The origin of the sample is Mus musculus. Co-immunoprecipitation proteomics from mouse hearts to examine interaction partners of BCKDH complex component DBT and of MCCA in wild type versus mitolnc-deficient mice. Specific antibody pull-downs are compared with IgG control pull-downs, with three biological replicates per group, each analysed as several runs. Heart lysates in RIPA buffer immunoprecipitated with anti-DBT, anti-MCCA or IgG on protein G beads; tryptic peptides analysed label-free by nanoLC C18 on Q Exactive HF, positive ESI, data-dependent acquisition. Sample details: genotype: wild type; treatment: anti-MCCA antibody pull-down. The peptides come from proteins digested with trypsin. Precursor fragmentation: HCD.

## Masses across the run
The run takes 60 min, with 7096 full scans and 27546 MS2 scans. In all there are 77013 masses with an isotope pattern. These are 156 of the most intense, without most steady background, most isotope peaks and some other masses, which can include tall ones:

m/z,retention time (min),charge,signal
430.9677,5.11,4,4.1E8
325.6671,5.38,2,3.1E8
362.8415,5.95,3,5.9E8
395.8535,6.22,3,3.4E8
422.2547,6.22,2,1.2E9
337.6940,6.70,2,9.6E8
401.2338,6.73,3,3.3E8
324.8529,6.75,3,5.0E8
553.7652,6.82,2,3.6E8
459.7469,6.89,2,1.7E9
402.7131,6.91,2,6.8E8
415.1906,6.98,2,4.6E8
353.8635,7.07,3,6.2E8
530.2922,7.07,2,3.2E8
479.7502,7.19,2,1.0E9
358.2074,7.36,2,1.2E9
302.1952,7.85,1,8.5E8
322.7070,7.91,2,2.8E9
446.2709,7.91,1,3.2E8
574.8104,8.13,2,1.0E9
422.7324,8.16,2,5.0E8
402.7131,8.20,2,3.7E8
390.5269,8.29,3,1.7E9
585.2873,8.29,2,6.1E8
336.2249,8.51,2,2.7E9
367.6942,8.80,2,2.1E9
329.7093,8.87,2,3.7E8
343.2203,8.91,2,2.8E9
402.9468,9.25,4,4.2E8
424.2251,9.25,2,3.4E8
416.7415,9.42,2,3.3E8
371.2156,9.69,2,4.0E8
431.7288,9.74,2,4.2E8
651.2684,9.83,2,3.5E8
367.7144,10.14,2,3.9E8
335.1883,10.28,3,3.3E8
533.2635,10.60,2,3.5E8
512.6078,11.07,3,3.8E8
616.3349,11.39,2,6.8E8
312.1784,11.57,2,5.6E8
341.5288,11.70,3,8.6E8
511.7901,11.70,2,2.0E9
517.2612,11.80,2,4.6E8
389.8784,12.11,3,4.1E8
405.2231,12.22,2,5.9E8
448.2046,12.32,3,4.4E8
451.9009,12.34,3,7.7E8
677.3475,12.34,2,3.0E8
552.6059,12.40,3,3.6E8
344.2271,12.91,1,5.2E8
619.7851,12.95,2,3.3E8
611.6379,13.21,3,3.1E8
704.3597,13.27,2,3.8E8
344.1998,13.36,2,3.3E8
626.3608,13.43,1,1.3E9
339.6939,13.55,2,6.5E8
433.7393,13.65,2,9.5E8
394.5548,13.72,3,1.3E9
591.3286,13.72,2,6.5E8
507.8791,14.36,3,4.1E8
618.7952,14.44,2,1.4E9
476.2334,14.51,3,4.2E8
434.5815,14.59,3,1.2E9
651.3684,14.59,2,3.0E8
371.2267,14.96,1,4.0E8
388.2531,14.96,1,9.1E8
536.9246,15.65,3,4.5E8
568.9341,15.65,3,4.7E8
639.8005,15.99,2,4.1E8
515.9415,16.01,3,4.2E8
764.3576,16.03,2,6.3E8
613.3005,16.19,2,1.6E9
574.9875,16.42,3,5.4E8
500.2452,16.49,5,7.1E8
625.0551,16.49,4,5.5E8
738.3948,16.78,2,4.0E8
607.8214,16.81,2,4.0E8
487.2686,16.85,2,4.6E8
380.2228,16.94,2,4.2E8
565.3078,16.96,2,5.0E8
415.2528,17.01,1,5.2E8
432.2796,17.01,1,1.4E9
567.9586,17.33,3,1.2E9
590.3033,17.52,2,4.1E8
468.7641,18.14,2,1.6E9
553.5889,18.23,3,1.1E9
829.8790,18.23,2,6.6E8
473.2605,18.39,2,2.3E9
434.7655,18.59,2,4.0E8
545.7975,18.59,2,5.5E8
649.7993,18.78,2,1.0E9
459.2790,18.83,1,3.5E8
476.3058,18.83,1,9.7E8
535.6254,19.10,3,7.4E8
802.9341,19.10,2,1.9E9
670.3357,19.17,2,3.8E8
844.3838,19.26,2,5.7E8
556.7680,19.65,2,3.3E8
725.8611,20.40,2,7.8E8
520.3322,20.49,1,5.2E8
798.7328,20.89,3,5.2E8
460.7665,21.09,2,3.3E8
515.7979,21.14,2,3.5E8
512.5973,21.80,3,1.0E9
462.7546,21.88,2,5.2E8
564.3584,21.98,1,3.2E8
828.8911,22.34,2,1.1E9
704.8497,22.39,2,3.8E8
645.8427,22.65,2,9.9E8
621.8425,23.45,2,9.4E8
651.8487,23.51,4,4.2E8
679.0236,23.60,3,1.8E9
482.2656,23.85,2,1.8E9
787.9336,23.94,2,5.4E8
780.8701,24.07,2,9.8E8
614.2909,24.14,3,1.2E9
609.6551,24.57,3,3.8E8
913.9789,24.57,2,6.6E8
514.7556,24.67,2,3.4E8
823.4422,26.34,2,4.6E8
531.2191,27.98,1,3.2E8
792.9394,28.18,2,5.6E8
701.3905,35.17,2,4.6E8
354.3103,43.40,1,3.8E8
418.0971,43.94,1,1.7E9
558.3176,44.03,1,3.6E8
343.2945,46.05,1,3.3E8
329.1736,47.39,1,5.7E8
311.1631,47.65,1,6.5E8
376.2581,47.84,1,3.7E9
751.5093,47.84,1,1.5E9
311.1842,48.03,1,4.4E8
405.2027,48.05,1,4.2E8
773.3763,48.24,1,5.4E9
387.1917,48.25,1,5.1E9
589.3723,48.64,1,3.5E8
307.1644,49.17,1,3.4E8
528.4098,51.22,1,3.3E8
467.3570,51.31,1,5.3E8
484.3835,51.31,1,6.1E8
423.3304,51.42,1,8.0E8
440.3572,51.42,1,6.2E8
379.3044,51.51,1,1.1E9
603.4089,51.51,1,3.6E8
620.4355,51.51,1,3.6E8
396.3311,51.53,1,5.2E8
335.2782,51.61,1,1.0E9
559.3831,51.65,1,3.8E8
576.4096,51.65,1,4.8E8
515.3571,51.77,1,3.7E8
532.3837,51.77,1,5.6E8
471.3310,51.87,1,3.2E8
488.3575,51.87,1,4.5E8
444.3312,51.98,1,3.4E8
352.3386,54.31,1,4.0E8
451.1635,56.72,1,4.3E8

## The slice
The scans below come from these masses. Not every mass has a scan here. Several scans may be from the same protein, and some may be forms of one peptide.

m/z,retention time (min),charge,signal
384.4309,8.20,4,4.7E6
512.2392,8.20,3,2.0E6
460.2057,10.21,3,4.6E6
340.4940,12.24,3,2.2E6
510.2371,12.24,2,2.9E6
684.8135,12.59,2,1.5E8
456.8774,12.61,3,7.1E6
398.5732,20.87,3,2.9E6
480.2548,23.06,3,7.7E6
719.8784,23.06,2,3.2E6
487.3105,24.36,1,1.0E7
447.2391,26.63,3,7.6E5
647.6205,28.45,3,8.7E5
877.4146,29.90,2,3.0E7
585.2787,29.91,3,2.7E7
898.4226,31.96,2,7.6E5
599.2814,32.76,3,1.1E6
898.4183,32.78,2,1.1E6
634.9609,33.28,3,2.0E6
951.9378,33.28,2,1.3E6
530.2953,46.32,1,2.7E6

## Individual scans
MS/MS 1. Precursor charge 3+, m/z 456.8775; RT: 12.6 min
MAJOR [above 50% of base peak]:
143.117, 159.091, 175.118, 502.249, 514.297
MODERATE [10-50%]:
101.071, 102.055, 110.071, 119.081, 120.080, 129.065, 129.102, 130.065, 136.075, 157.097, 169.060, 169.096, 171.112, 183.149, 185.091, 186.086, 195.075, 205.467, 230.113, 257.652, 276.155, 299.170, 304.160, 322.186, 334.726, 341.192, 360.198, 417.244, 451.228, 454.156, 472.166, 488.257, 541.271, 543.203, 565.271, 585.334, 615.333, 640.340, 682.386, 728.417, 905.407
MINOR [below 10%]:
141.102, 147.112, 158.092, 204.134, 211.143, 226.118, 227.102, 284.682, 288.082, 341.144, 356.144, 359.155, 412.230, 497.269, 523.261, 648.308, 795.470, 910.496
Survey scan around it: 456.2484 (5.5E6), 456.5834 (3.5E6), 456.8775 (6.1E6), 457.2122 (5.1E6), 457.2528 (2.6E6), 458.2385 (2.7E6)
Proposed sequence: GITQEQM[+15.9949]NEFR
ID confidence: confident
Source protein: Alpha-actinin-2 (Actn2, Q9JI91)
Assignments: imm Q = 101.071 | imm E = 102.055 | imm F = 120.080 | a(2)+ = 143.117 | y(1)-NH3+ = 158.092 | b(2)+ = 171.112 | y(1)+ = 175.118 | y(3)++ = 226.118 | y(2)+ = 322.186 | internal TQE-H2O = 341.144 | internal TQE = 359.155 | y(3)+ = 451.228 | y(4)+ = 565.271 | y(5)-CH4SO+ = 648.308 | y(7)-CH4SO+ = 905.407
Probably mixed in: VNNKDLPAPIER (3+, m/z 455.92): y(2)+ = 304.160 | y(3)+ = 417.244 | y(4)+ = 514.297 | y(5)+ = 585.334 | y(6)+ = 682.386 | y(7)+ = 795.470 | y(8)+ = 910.496

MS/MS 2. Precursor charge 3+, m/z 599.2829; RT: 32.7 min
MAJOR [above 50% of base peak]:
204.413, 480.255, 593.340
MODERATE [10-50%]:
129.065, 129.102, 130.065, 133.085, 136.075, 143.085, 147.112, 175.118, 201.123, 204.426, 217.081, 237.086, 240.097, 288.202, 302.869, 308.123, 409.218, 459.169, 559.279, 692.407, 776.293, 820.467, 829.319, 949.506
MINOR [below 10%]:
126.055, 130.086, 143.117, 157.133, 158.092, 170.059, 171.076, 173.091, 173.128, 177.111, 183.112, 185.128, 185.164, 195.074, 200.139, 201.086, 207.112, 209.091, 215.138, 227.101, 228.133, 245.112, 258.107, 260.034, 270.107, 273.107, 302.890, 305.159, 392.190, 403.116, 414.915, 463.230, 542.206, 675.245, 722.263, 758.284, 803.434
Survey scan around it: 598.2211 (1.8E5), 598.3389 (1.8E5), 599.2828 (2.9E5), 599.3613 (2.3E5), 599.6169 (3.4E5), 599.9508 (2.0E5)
Proposed sequence: [+42.0106]-ETADTDTAEQVIASFR
ID confidence: fairly confident
Source protein: Alpha-actinin-2 (Actn2, Q9JI91)
Assignments: y(1)-NH3+ = 158.092 | y(1)+ = 175.118 | a(2)+ = 245.112 | b(2)+ = 273.107 | y(2)-NH3+ = 305.159 | y(3)-NH3+ = 392.190 | y(3)+ = 409.218 | b(4)+ = 459.169 | y(4)-NH3+ = 463.230 | y(4)+ = 480.255 | b(5)-H2O+ = 542.206 | y(5)+ = 593.340 | b(6)+ = 675.245 | y(6)+ = 692.407 | b(7)-H2O+ = 758.284 | b(7)+ = 776.293 | y(7)-NH3+ = 803.434 | y(7)+ = 820.467 | b(8)-H2O+ = 829.319 | y(8)+ = 949.506

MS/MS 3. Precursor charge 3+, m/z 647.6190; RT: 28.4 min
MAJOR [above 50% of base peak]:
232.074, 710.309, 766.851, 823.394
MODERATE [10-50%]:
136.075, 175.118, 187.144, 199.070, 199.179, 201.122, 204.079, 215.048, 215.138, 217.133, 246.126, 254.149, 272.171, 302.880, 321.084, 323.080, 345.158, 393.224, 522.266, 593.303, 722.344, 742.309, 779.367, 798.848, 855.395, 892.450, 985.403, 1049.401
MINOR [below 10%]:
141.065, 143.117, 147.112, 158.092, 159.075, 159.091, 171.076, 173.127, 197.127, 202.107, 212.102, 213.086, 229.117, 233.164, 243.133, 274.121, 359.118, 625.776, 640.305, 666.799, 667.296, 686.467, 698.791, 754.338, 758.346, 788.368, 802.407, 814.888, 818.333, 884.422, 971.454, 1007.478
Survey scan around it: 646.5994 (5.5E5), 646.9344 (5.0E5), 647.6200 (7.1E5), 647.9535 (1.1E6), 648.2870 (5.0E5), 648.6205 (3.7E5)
Proposed sequence: AC[+57.0215]LISM[+15.9949]GYDLGEAEFAR with a sodium ion in place of a proton (+21.982 Da) (unlocalised)
ID confidence: fairly confident
Source protein: Alpha-actinin-2 (Actn2, Q9JI91)
Assignments: imm Y = 136.075 | y(1)-NH3+ = 158.092 | y(1)+ = 175.118 | a(2)+ = 204.079 | b(2)+ = 232.074 | b(3)+ = 345.158 | y(3)+ = 393.224 | y(4)+ = 522.266 | y(5)+ = 593.303 | y(12)++ = 698.791 | y(13)-CH4SO++ = 710.309 | y(6)+ = 722.344 | y(13)++ = 742.309 | y(14)-CH4SO++ = 766.851 | y(7)+ = 779.367 | y(14)++ = 798.848 | y(15)-CH4SO++ = 823.394 | y(15)++ = 855.395 | y(8)+ = 892.450 | b(9)-CH4SO+ = 985.403 | b(9)+ = 1049.401

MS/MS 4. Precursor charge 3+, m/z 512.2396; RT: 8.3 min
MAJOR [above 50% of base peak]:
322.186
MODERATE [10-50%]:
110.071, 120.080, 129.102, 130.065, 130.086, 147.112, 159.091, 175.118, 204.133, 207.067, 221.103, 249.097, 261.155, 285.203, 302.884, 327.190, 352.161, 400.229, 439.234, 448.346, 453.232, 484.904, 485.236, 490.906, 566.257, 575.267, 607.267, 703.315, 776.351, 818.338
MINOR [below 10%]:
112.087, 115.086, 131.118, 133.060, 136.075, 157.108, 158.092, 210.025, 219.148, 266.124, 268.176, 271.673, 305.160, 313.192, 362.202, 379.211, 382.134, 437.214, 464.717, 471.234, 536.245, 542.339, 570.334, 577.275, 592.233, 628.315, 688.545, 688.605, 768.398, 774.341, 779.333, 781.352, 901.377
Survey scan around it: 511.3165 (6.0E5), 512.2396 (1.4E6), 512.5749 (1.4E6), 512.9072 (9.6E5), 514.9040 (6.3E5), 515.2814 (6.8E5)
Proposed sequence: RKN[+0.9840]GLM[+15.9949]DHEDFR
ID confidence: confident
Source protein: Alpha-actinin-2 (Actn2, Q9JI91)
Assignments: imm H = 110.071 | imm R-NH3 = 112.087 | imm F = 120.080 | y(1)-H2O+ = 157.108 | y(1)-NH3+ = 158.092 | y(1)+ = 175.118 | b(2)-NH3+ = 268.176 | b(2)+ = 285.203 | y(2)-NH3+ = 305.160 | y(2)+ = 322.186 | y(5)++ = 352.161 | internal DHE = 382.134 | b(3)+ = 400.229 | y(3)+ = 437.214 | b(8)++ = 485.236 | precursor-CH4SO+++ = 490.906 | a(5)+ = 542.339 | y(4)+ = 566.257 | b(5)+ = 570.334 | b(10)++ = 607.267 | y(5)+ = 703.315 | b(7)-CH4SO+ = 768.398 | y(6)+ = 818.338 | y(7)-CH4SO+ = 901.377

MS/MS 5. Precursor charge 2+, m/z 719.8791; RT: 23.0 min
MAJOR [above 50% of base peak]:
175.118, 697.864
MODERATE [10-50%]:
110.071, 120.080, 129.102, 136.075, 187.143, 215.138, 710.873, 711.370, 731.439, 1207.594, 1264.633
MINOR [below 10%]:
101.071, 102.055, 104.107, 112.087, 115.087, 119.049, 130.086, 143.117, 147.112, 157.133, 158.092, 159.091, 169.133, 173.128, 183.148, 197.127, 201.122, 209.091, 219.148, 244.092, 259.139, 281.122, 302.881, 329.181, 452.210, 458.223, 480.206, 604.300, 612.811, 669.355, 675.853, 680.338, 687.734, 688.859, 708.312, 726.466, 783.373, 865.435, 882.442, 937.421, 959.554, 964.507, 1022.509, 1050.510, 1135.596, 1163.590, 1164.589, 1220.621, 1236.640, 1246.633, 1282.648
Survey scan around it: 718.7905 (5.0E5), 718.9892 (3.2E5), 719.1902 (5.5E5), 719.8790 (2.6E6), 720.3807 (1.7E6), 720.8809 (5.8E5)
Proposed sequence: TINEVETQILTR and a sodium ion in place of a proton (+21.982 Da), position not fixed by the fragments
ID confidence: fairly confident
Source protein: Alpha-actinin-2 (Actn2, Q9JI91)
Assignments: imm Q = 101.071 | imm E = 102.055 | imm R-NH3 = 112.087 | y(1)-NH3+ = 158.092 | y(1)+ = 175.118 | a(2)+ = 187.143 | b(2)-H2O+ = 197.127 | b(2)+ = 215.138 | y(2)-NH3+ = 259.139 | b(3)+ = 329.181 | a(4)+ = 452.210 | internal VETQ = 458.223 | b(4)+ = 480.206 | y(10)-NH3++ = 604.300 | y(10)++ = 612.811 | y(11)++ = 669.355 | b(6)+ = 708.312 | precursor-H2O++ = 710.873 | precursor-NH3++ = 711.370 | y(6)+ = 731.439 | b(8)+ = 937.421 | y(8)+ = 959.554 | a(9)+ = 1022.509 | b(9)+ = 1050.510 | a(10)+ = 1135.596 | b(10)+ = 1163.590 | y(10)-NH3+ = 1207.594 | a(11)+ = 1236.640 | b(11)-H2O+ = 1246.633 | b(11)+ = 1264.633

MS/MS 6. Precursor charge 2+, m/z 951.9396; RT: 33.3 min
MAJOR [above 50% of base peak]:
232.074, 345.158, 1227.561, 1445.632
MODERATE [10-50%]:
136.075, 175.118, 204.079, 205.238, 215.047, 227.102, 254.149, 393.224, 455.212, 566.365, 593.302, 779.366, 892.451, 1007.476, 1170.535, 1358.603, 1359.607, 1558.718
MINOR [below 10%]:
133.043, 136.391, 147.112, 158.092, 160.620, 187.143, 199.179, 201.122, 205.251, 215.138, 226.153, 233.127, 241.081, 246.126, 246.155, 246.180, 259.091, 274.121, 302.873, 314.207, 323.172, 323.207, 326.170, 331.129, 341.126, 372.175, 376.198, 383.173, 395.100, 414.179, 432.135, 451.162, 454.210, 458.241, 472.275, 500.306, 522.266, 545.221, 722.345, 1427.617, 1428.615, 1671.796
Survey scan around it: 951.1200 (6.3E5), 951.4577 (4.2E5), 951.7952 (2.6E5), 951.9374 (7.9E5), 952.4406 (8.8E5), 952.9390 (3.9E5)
Relative to scan 3, the neutral mass is about 37.97 Da lighter. Recurring here: scan 3's b(3)+, y(1)+, y(3)+, y(4)+, y(5)+, y(6)+, y(7)+ and y(8)+.
Proposed sequence: AC[+57.0215]LISMGYDLGEAEFAR
ID confidence: confident
Source protein: Alpha-actinin-2 (Actn2, Q9JI91)
Assignments: imm C(cam) = 133.043 | imm Y = 136.075 | y(1)-NH3+ = 158.092 | y(1)+ = 175.118 | internal IS = 201.122 | a(2)+ = 204.079 | b(2)+ = 232.074 | internal C[+57.0215]L-CO = 246.126 | y(2)+ = 246.155 | internal C[+57.0215]L = 274.121 | internal LIS = 314.207 | b(3)+ = 345.158 | y(3)-NH3+ = 376.198 | y(3)+ = 393.224 | b(4)+ = 458.241 | y(4)+ = 522.266 | y(5)+ = 593.302 | y(6)+ = 722.345 | y(7)+ = 779.366 | y(8)+ = 892.451 | y(9)+ = 1007.476 | y(10)+ = 1170.535 | y(11)+ = 1227.561 | y(12)+ = 1358.603 | y(12)+ iso1 = 1359.607 | y(13)-H2O+ = 1427.617 | y(13)-NH3+ = 1428.615 | y(13)+ = 1445.632 | y(14)+ = 1558.718 | y(15)+ = 1671.796

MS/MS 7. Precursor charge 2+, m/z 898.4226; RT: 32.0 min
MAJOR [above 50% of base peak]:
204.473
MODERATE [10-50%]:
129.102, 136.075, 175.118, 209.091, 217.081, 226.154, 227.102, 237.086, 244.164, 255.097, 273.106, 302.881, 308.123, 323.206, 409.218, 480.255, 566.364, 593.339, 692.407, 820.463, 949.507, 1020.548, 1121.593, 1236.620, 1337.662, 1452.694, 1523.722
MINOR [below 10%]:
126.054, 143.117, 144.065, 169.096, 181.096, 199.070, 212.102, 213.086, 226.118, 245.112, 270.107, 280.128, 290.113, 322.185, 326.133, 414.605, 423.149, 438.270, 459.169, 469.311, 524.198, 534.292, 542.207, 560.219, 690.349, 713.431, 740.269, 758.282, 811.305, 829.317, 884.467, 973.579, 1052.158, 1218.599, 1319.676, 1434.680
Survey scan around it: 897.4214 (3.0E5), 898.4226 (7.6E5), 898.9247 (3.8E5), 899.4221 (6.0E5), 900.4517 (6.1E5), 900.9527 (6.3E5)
Same neutral mass as scan 2, at another charge. Recurring here: scan 2's b(4)+, y(1)+, y(3)+, y(4)+, y(5)+, y(6)+, y(7)+ and y(8)+.
Proposed sequence: [+42.0106]-ETADTDTAEQVIASFR
ID confidence: fairly confident
Source protein: Alpha-actinin-2 (Actn2, Q9JI91)
Assignments: a(1)+ = 144.065 | y(1)+ = 175.118 | internal DT-H2O = 199.070 | internal DT = 217.081 | a(2)+ = 245.112 | b(2)-H2O+ = 255.097 | b(2)+ = 273.106 | y(2)+ = 322.185 | b(3)-H2O+ = 326.133 | y(3)+ = 409.218 | b(4)+ = 459.169 | y(4)+ = 480.255 | b(5)-H2O+ = 542.207 | b(5)+ = 560.219 | y(5)+ = 593.339 | y(6)+ = 692.407 | b(7)-H2O+ = 758.282 | y(7)+ = 820.463 | b(8)-H2O+ = 829.317 | y(8)+ = 949.507 | y(9)+ = 1020.548 | y(10)+ = 1121.593 | y(11)-H2O+ = 1218.599 | y(11)+ = 1236.620 | y(12)+ = 1337.662 | y(13)-H2O+ = 1434.680 | y(13)+ = 1452.694 | y(14)+ = 1523.722

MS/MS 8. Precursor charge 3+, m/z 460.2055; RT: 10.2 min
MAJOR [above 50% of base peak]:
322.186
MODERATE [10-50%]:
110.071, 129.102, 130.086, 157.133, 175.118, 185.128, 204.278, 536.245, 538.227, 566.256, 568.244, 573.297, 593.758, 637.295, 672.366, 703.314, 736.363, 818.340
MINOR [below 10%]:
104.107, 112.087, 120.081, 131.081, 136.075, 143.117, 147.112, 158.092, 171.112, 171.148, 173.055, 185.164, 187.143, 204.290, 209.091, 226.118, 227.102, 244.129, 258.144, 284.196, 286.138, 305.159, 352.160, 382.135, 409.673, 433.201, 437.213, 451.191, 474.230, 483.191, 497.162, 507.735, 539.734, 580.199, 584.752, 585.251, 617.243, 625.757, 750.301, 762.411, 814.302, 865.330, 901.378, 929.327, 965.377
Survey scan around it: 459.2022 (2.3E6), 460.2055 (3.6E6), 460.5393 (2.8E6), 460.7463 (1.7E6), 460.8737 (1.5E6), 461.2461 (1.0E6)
Relative to scan 4, this peptide measures about 156.10 Da lighter. The peaks in common include that scan's y(1)+, y(2)+, y(3)+, y(4)+, y(5)+, y(5)++ and y(6)+. Moved by the same mass: that scan's b(3)+ to 244.129 (b(2)+ here).
Proposed sequence: KN[+0.9840]GLM[+15.9949]DHEDFR
ID confidence: confident
Source protein: Alpha-actinin-2 (Actn2, Q9JI91)
Assignments: imm H = 110.071 | imm R-NH3 = 112.087 | imm F = 120.081 | internal GL-CO = 143.117 | y(1)-NH3+ = 158.092 | internal GL = 171.112 | internal N[+0.9840]G = 173.055 | y(1)+ = 175.118 | b(2)-H2O+ = 226.118 | b(2)-NH3+ = 227.102 | b(2)+ = 244.129 | internal N[+0.9840]GL = 286.138 | y(2)-NH3+ = 305.159 | y(2)+ = 322.186 | y(5)++ = 352.160 | internal DHE = 382.135 | y(6)++ = 409.673 | y(3)+ = 437.213 | y(7)-CH4SO++ = 451.191 | y(7)++ = 483.191 | internal DHED = 497.162 | y(8)-CH4SO++ = 507.735 | y(9)-CH4SO++ = 536.245 | y(8)++ = 539.734 | y(4)+ = 566.256 | y(9)++ = 568.244 | y(10)-CH4SO++ = 593.758 | y(10)-NH3++ = 617.243 | y(10)++ = 625.757 | y(5)+ = 703.314 | y(6)+ = 818.340 | y(7)-CH4SO+ = 901.378 | y(7)+ = 965.377

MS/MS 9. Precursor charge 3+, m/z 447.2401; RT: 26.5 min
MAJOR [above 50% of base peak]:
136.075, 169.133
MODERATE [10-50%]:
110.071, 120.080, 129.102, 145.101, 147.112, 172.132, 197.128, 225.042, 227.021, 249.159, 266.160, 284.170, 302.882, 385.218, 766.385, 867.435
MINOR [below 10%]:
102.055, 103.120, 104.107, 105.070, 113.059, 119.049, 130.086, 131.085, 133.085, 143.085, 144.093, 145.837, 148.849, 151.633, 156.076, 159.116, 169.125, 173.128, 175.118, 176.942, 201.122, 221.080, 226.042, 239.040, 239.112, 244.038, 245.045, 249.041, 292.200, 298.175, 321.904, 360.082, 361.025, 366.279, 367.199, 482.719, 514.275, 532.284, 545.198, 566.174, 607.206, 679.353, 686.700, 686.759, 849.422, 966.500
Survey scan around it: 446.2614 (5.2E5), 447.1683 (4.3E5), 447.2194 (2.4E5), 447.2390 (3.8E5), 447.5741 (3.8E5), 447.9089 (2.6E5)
Proposed sequence: LYPVTSFFTHK
ID confidence: confident
Source protein: Pyruvate dehydrogenase phosphatase regulatory subunit, mitochondrial (Pdpr, Q7TSQ8)
Assignments: imm H = 110.071 | imm F = 120.080 | y(1)-H2O+ = 129.102 | y(1)-NH3+ = 130.086 | imm Y = 136.075 | y(1)+ = 147.112 | internal PV-CO = 169.133 | internal VT-CO = 173.128 | internal PV = 197.128 | internal VT = 201.122 | internal TH = 239.112 | a(2)+ = 249.159 | y(2)-H2O+ = 266.160 | y(2)+ = 284.170 | internal PVT = 298.175 | y(3)+ = 385.218 | y(4)-H2O+ = 514.275 | y(4)+ = 532.284 | y(5)+ = 679.353 | y(6)+ = 766.385 | y(7)-H2O+ = 849.422 | y(7)+ = 867.435 | y(8)+ = 966.500

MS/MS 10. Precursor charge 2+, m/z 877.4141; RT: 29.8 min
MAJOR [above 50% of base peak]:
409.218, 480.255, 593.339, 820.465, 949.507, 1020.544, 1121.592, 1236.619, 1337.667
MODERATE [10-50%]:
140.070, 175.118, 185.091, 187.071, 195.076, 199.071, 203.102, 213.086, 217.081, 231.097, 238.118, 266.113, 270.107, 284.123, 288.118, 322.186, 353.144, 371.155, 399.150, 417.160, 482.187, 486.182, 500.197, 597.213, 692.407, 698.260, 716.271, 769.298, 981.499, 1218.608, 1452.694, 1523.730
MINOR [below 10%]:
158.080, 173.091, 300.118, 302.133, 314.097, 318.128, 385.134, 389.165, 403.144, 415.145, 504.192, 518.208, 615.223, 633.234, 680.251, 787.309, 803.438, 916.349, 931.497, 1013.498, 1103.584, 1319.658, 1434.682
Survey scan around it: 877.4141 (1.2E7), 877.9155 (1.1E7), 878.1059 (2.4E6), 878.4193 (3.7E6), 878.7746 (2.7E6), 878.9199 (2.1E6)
Against scan 2, this peptide measures about 42.01 Da lighter. Shared peaks include that scan's y(1)+, y(3)+, y(4)+, y(5)+, y(6)+, y(7)+ and y(8)+. Moved by the same mass: scan 2's b(2)+ to 231.097, b(4)+ to 417.160, b(6)+ to 633.234.
Proposed sequence: ETADTDTAEQVIASFR
ID confidence: confident
Source protein: Alpha-actinin-2 (Actn2, Q9JI91)
Assignments: internal TA = 173.091 | y(1)+ = 175.118 | internal AD = 187.071 | internal DT-H2O = 199.071 | a(2)+ = 203.102 | b(2)-H2O+ = 213.086 | internal DT = 217.081 | b(2)+ = 231.097 | internal TAD-H2O = 270.107 | b(3)-H2O+ = 284.123 | internal TAD = 288.118 | internal TDT-H2O = 300.118 | b(3)+ = 302.133 | internal TDT = 318.128 | y(2)+ = 322.186 | a(4)+ = 389.165 | b(4)-H2O+ = 399.150 | internal ADTD = 403.144 | y(3)+ = 409.218 | b(4)+ = 417.160 | y(4)+ = 480.255 | b(5)-H2O+ = 500.197 | b(5)+ = 518.208 | y(5)+ = 593.339 | b(6)-H2O+ = 615.223 | b(6)+ = 633.234 | y(6)+ = 692.407 | b(7)-H2O+ = 716.271 | b(8)-H2O+ = 787.309 | y(7)-NH3+ = 803.438 | y(7)+ = 820.465 | b(9)-H2O+ = 916.349 | y(8)-H2O+ = 931.497 | y(8)+ = 949.507 | y(9)+ = 1020.544 | y(10)-H2O+ = 1103.584 | y(10)+ = 1121.592 | y(11)-H2O+ = 1218.608 | y(11)+ = 1236.619 | y(12)-H2O+ = 1319.658 | y(12)+ = 1337.667 | y(13)-H2O+ = 1434.682 | y(13)+ = 1452.694 | y(14)+ = 1523.730

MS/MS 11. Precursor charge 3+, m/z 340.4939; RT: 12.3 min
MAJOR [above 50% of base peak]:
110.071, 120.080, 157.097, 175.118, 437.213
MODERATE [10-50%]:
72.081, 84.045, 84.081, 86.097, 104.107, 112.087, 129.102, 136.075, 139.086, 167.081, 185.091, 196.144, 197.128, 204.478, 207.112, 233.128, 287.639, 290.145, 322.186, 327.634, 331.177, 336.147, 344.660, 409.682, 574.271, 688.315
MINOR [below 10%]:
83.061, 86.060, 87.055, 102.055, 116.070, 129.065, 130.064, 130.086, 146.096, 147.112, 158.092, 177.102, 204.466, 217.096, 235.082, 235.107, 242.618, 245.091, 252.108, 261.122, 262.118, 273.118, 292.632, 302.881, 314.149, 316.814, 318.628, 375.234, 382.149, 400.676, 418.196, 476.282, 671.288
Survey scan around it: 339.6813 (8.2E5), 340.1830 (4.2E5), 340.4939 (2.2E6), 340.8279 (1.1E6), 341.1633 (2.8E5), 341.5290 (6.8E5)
Proposed sequence: [+26.0157]-ASFNHFDR
ID confidence: fairly confident
Source protein: Alpha-actinin-2 (Actn2, Q9JI91) (or a close relative)
Assignments: imm N = 87.055 | imm H = 110.071 | imm R-NH3 = 112.087 | imm F = 120.080 | a(2)+ = 157.097 | y(1)-NH3+ = 158.092 | b(2)-H2O+ = 167.081 | y(1)+ = 175.118 | b(2)+ = 185.091 | internal SF-CO = 207.112 | internal SF-H2O = 217.096 | internal SF = 235.107 | internal NH = 252.108 | internal FN = 262.118 | y(2)-NH3+ = 273.118 | y(4)++ = 287.639 | y(2)+ = 290.145 | b(3)-H2O+ = 314.149 | y(5)-NH3++ = 336.147 | y(5)++ = 344.660 | y(6)-NH3++ = 409.682 | y(6)++ = 418.196 | y(3)+ = 437.213 | y(4)+ = 574.271 | y(5)-NH3+ = 671.288 | y(5)+ = 688.315

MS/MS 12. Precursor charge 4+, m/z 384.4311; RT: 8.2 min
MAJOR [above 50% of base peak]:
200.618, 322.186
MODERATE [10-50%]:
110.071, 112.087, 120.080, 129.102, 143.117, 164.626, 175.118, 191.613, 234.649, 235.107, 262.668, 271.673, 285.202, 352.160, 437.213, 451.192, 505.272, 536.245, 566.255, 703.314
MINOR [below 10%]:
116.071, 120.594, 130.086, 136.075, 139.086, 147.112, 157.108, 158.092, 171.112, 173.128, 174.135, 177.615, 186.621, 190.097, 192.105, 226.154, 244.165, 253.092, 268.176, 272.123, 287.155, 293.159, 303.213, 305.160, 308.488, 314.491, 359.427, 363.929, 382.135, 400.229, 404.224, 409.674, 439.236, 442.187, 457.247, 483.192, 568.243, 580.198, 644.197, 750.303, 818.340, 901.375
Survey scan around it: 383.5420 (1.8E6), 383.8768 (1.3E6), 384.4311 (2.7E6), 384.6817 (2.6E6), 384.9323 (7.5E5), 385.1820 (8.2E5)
The same neutral mass as scan 4, in a different charge state and at about the same time. Shared peaks include that scan's b(3)+, y(1)+, y(2)+, y(3)+, y(4)+, y(5)+, y(5)++ and y(6)+.
Proposed sequence: RKN[+0.9840]GLM[+15.9949]DHEDFR
ID confidence: confident
Source protein: Alpha-actinin-2 (Actn2, Q9JI91)
Assignments: imm H = 110.071 | imm R-NH3 = 112.087 | imm F = 120.080 | internal GL-CO = 143.117 | y(1)-H2O+ = 157.108 | y(1)-NH3+ = 158.092 | internal GL = 171.112 | y(1)+ = 175.118 | b(3)-H2O++ = 191.613 | b(3)-NH3++ = 192.105 | b(3)++ = 200.618 | y(5)+++ = 235.107 | internal DH = 253.092 | b(2)-NH3+ = 268.176 | b(2)+ = 285.202 | y(2)-NH3+ = 305.160 | y(2)+ = 322.186 | y(5)++ = 352.160 | internal DHE = 382.135 | b(3)+ = 400.229 | y(6)++ = 409.674 | y(3)+ = 437.213 | b(4)-H2O+ = 439.236 | y(7)-CH4SO++ = 451.192 | b(4)+ = 457.247 | y(7)++ = 483.192 | y(9)-CH4SO++ = 536.245 | y(4)+ = 566.255 | y(9)++ = 568.243 | y(5)+ = 703.314 | y(6)+ = 818.340 | y(7)-CH4SO+ = 901.375

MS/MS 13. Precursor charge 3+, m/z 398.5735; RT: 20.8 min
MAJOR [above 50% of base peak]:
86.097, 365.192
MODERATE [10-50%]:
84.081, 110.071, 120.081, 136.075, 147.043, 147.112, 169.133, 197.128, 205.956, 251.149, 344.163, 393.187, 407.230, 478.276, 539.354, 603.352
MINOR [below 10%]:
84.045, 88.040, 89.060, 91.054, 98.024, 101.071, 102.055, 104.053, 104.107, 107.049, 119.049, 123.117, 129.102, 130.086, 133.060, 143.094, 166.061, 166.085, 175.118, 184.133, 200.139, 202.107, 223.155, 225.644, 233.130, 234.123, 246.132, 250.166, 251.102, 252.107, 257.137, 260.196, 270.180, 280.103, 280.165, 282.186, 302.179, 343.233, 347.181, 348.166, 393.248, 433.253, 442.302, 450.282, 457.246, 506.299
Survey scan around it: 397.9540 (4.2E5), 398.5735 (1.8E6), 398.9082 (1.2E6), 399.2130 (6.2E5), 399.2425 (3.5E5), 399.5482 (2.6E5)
Proposed sequence: IHNLIPVM[+15.9949]LK
ID confidence: confident
Source protein: Atypical kinase COQ8A, mitochondrial (Coq8a, Q60936)
Assignments: imm K-NH3 = 84.081 | imm L/I = 86.097 | imm M = 104.053 | imm H = 110.071 | y(1)-H2O+ = 129.102 | y(1)-NH3+ = 130.086 | y(1)+ = 147.112 | internal PV-CO = 169.133 | internal PV = 197.128 | a(2)+ = 223.155 | b(2)+ = 251.149 | internal HN = 252.107 | y(2)+ = 260.196 | y(5)-CH4SO++ = 270.180 | y(5)++ = 302.179 | y(3)-CH4SO+ = 343.233 | internal PVM[+15.9949] = 344.163 | b(3)-H2O+ = 347.181 | b(3)-NH3+ = 348.166 | b(3)+ = 365.192 | y(3)+ = 407.230 | y(4)-CH4SO+ = 442.302 | a(4)+ = 450.282 | internal IPVM[+15.9949] = 457.246 | b(4)+ = 478.276 | y(4)+ = 506.299 | y(5)-CH4SO+ = 539.354 | y(5)+ = 603.352

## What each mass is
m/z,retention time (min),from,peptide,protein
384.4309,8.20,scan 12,RKN[+0.9840]GLM[+15.9949]DHEDFR,Actn2
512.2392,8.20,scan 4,RKN[+0.9840]GLM[+15.9949]DHEDFR,Actn2
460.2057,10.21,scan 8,KN[+0.9840]GLM[+15.9949]DHEDFR,Actn2
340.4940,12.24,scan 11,[+26.0157]-ASFNHFDR,Actn2 (or a close relative)
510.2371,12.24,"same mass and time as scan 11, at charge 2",[+26.0157]-ASFNHFDR,Actn2 (or a close relative)
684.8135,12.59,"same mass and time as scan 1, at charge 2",GITQEQM[+15.9949]NEFR,Actn2
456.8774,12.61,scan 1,GITQEQM[+15.9949]NEFR,Actn2
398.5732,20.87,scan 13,IHNLIPVM[+15.9949]LK,Coq8a
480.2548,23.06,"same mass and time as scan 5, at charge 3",TINEVETQILTR + a sodium ion in place of a proton (+21.982 Da) (site open),Actn2
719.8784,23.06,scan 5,"TINEVETQILTR plus a sodium ion in place of a proton (+21.982 Da), site not determined",Actn2
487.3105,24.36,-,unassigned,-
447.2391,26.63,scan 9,LYPVTSFFTHK,Pdpr
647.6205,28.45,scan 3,"AC[+57.0215]LISM[+15.9949]GYDLGEAEFAR and a sodium ion in place of a proton (+21.982 Da), position not fixed by the fragments",Actn2
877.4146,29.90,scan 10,ETADTDTAEQVIASFR,Actn2
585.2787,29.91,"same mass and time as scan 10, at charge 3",ETADTDTAEQVIASFR,Actn2
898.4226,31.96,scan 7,[+42.0106]-ETADTDTAEQVIASFR,Actn2
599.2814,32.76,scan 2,[+42.0106]-ETADTDTAEQVIASFR,Actn2
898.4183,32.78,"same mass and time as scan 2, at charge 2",[+42.0106]-ETADTDTAEQVIASFR,Actn2
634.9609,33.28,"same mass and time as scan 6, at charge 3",AC[+57.0215]LISMGYDLGEAEFAR,Actn2
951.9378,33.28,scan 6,AC[+57.0215]LISMGYDLGEAEFAR,Actn2
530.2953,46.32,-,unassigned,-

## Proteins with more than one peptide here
- Scans 1, 2, 3, 4, 5, 6, 7, 8, 10, 11 and 12: 7 peptides of Alpha-actinin-2 (Actn2, Q9JI91). These scans cover residues 734-745, 749-796 and 821-836 of its 894 residues. 1 of the peptides could also come from a close relative.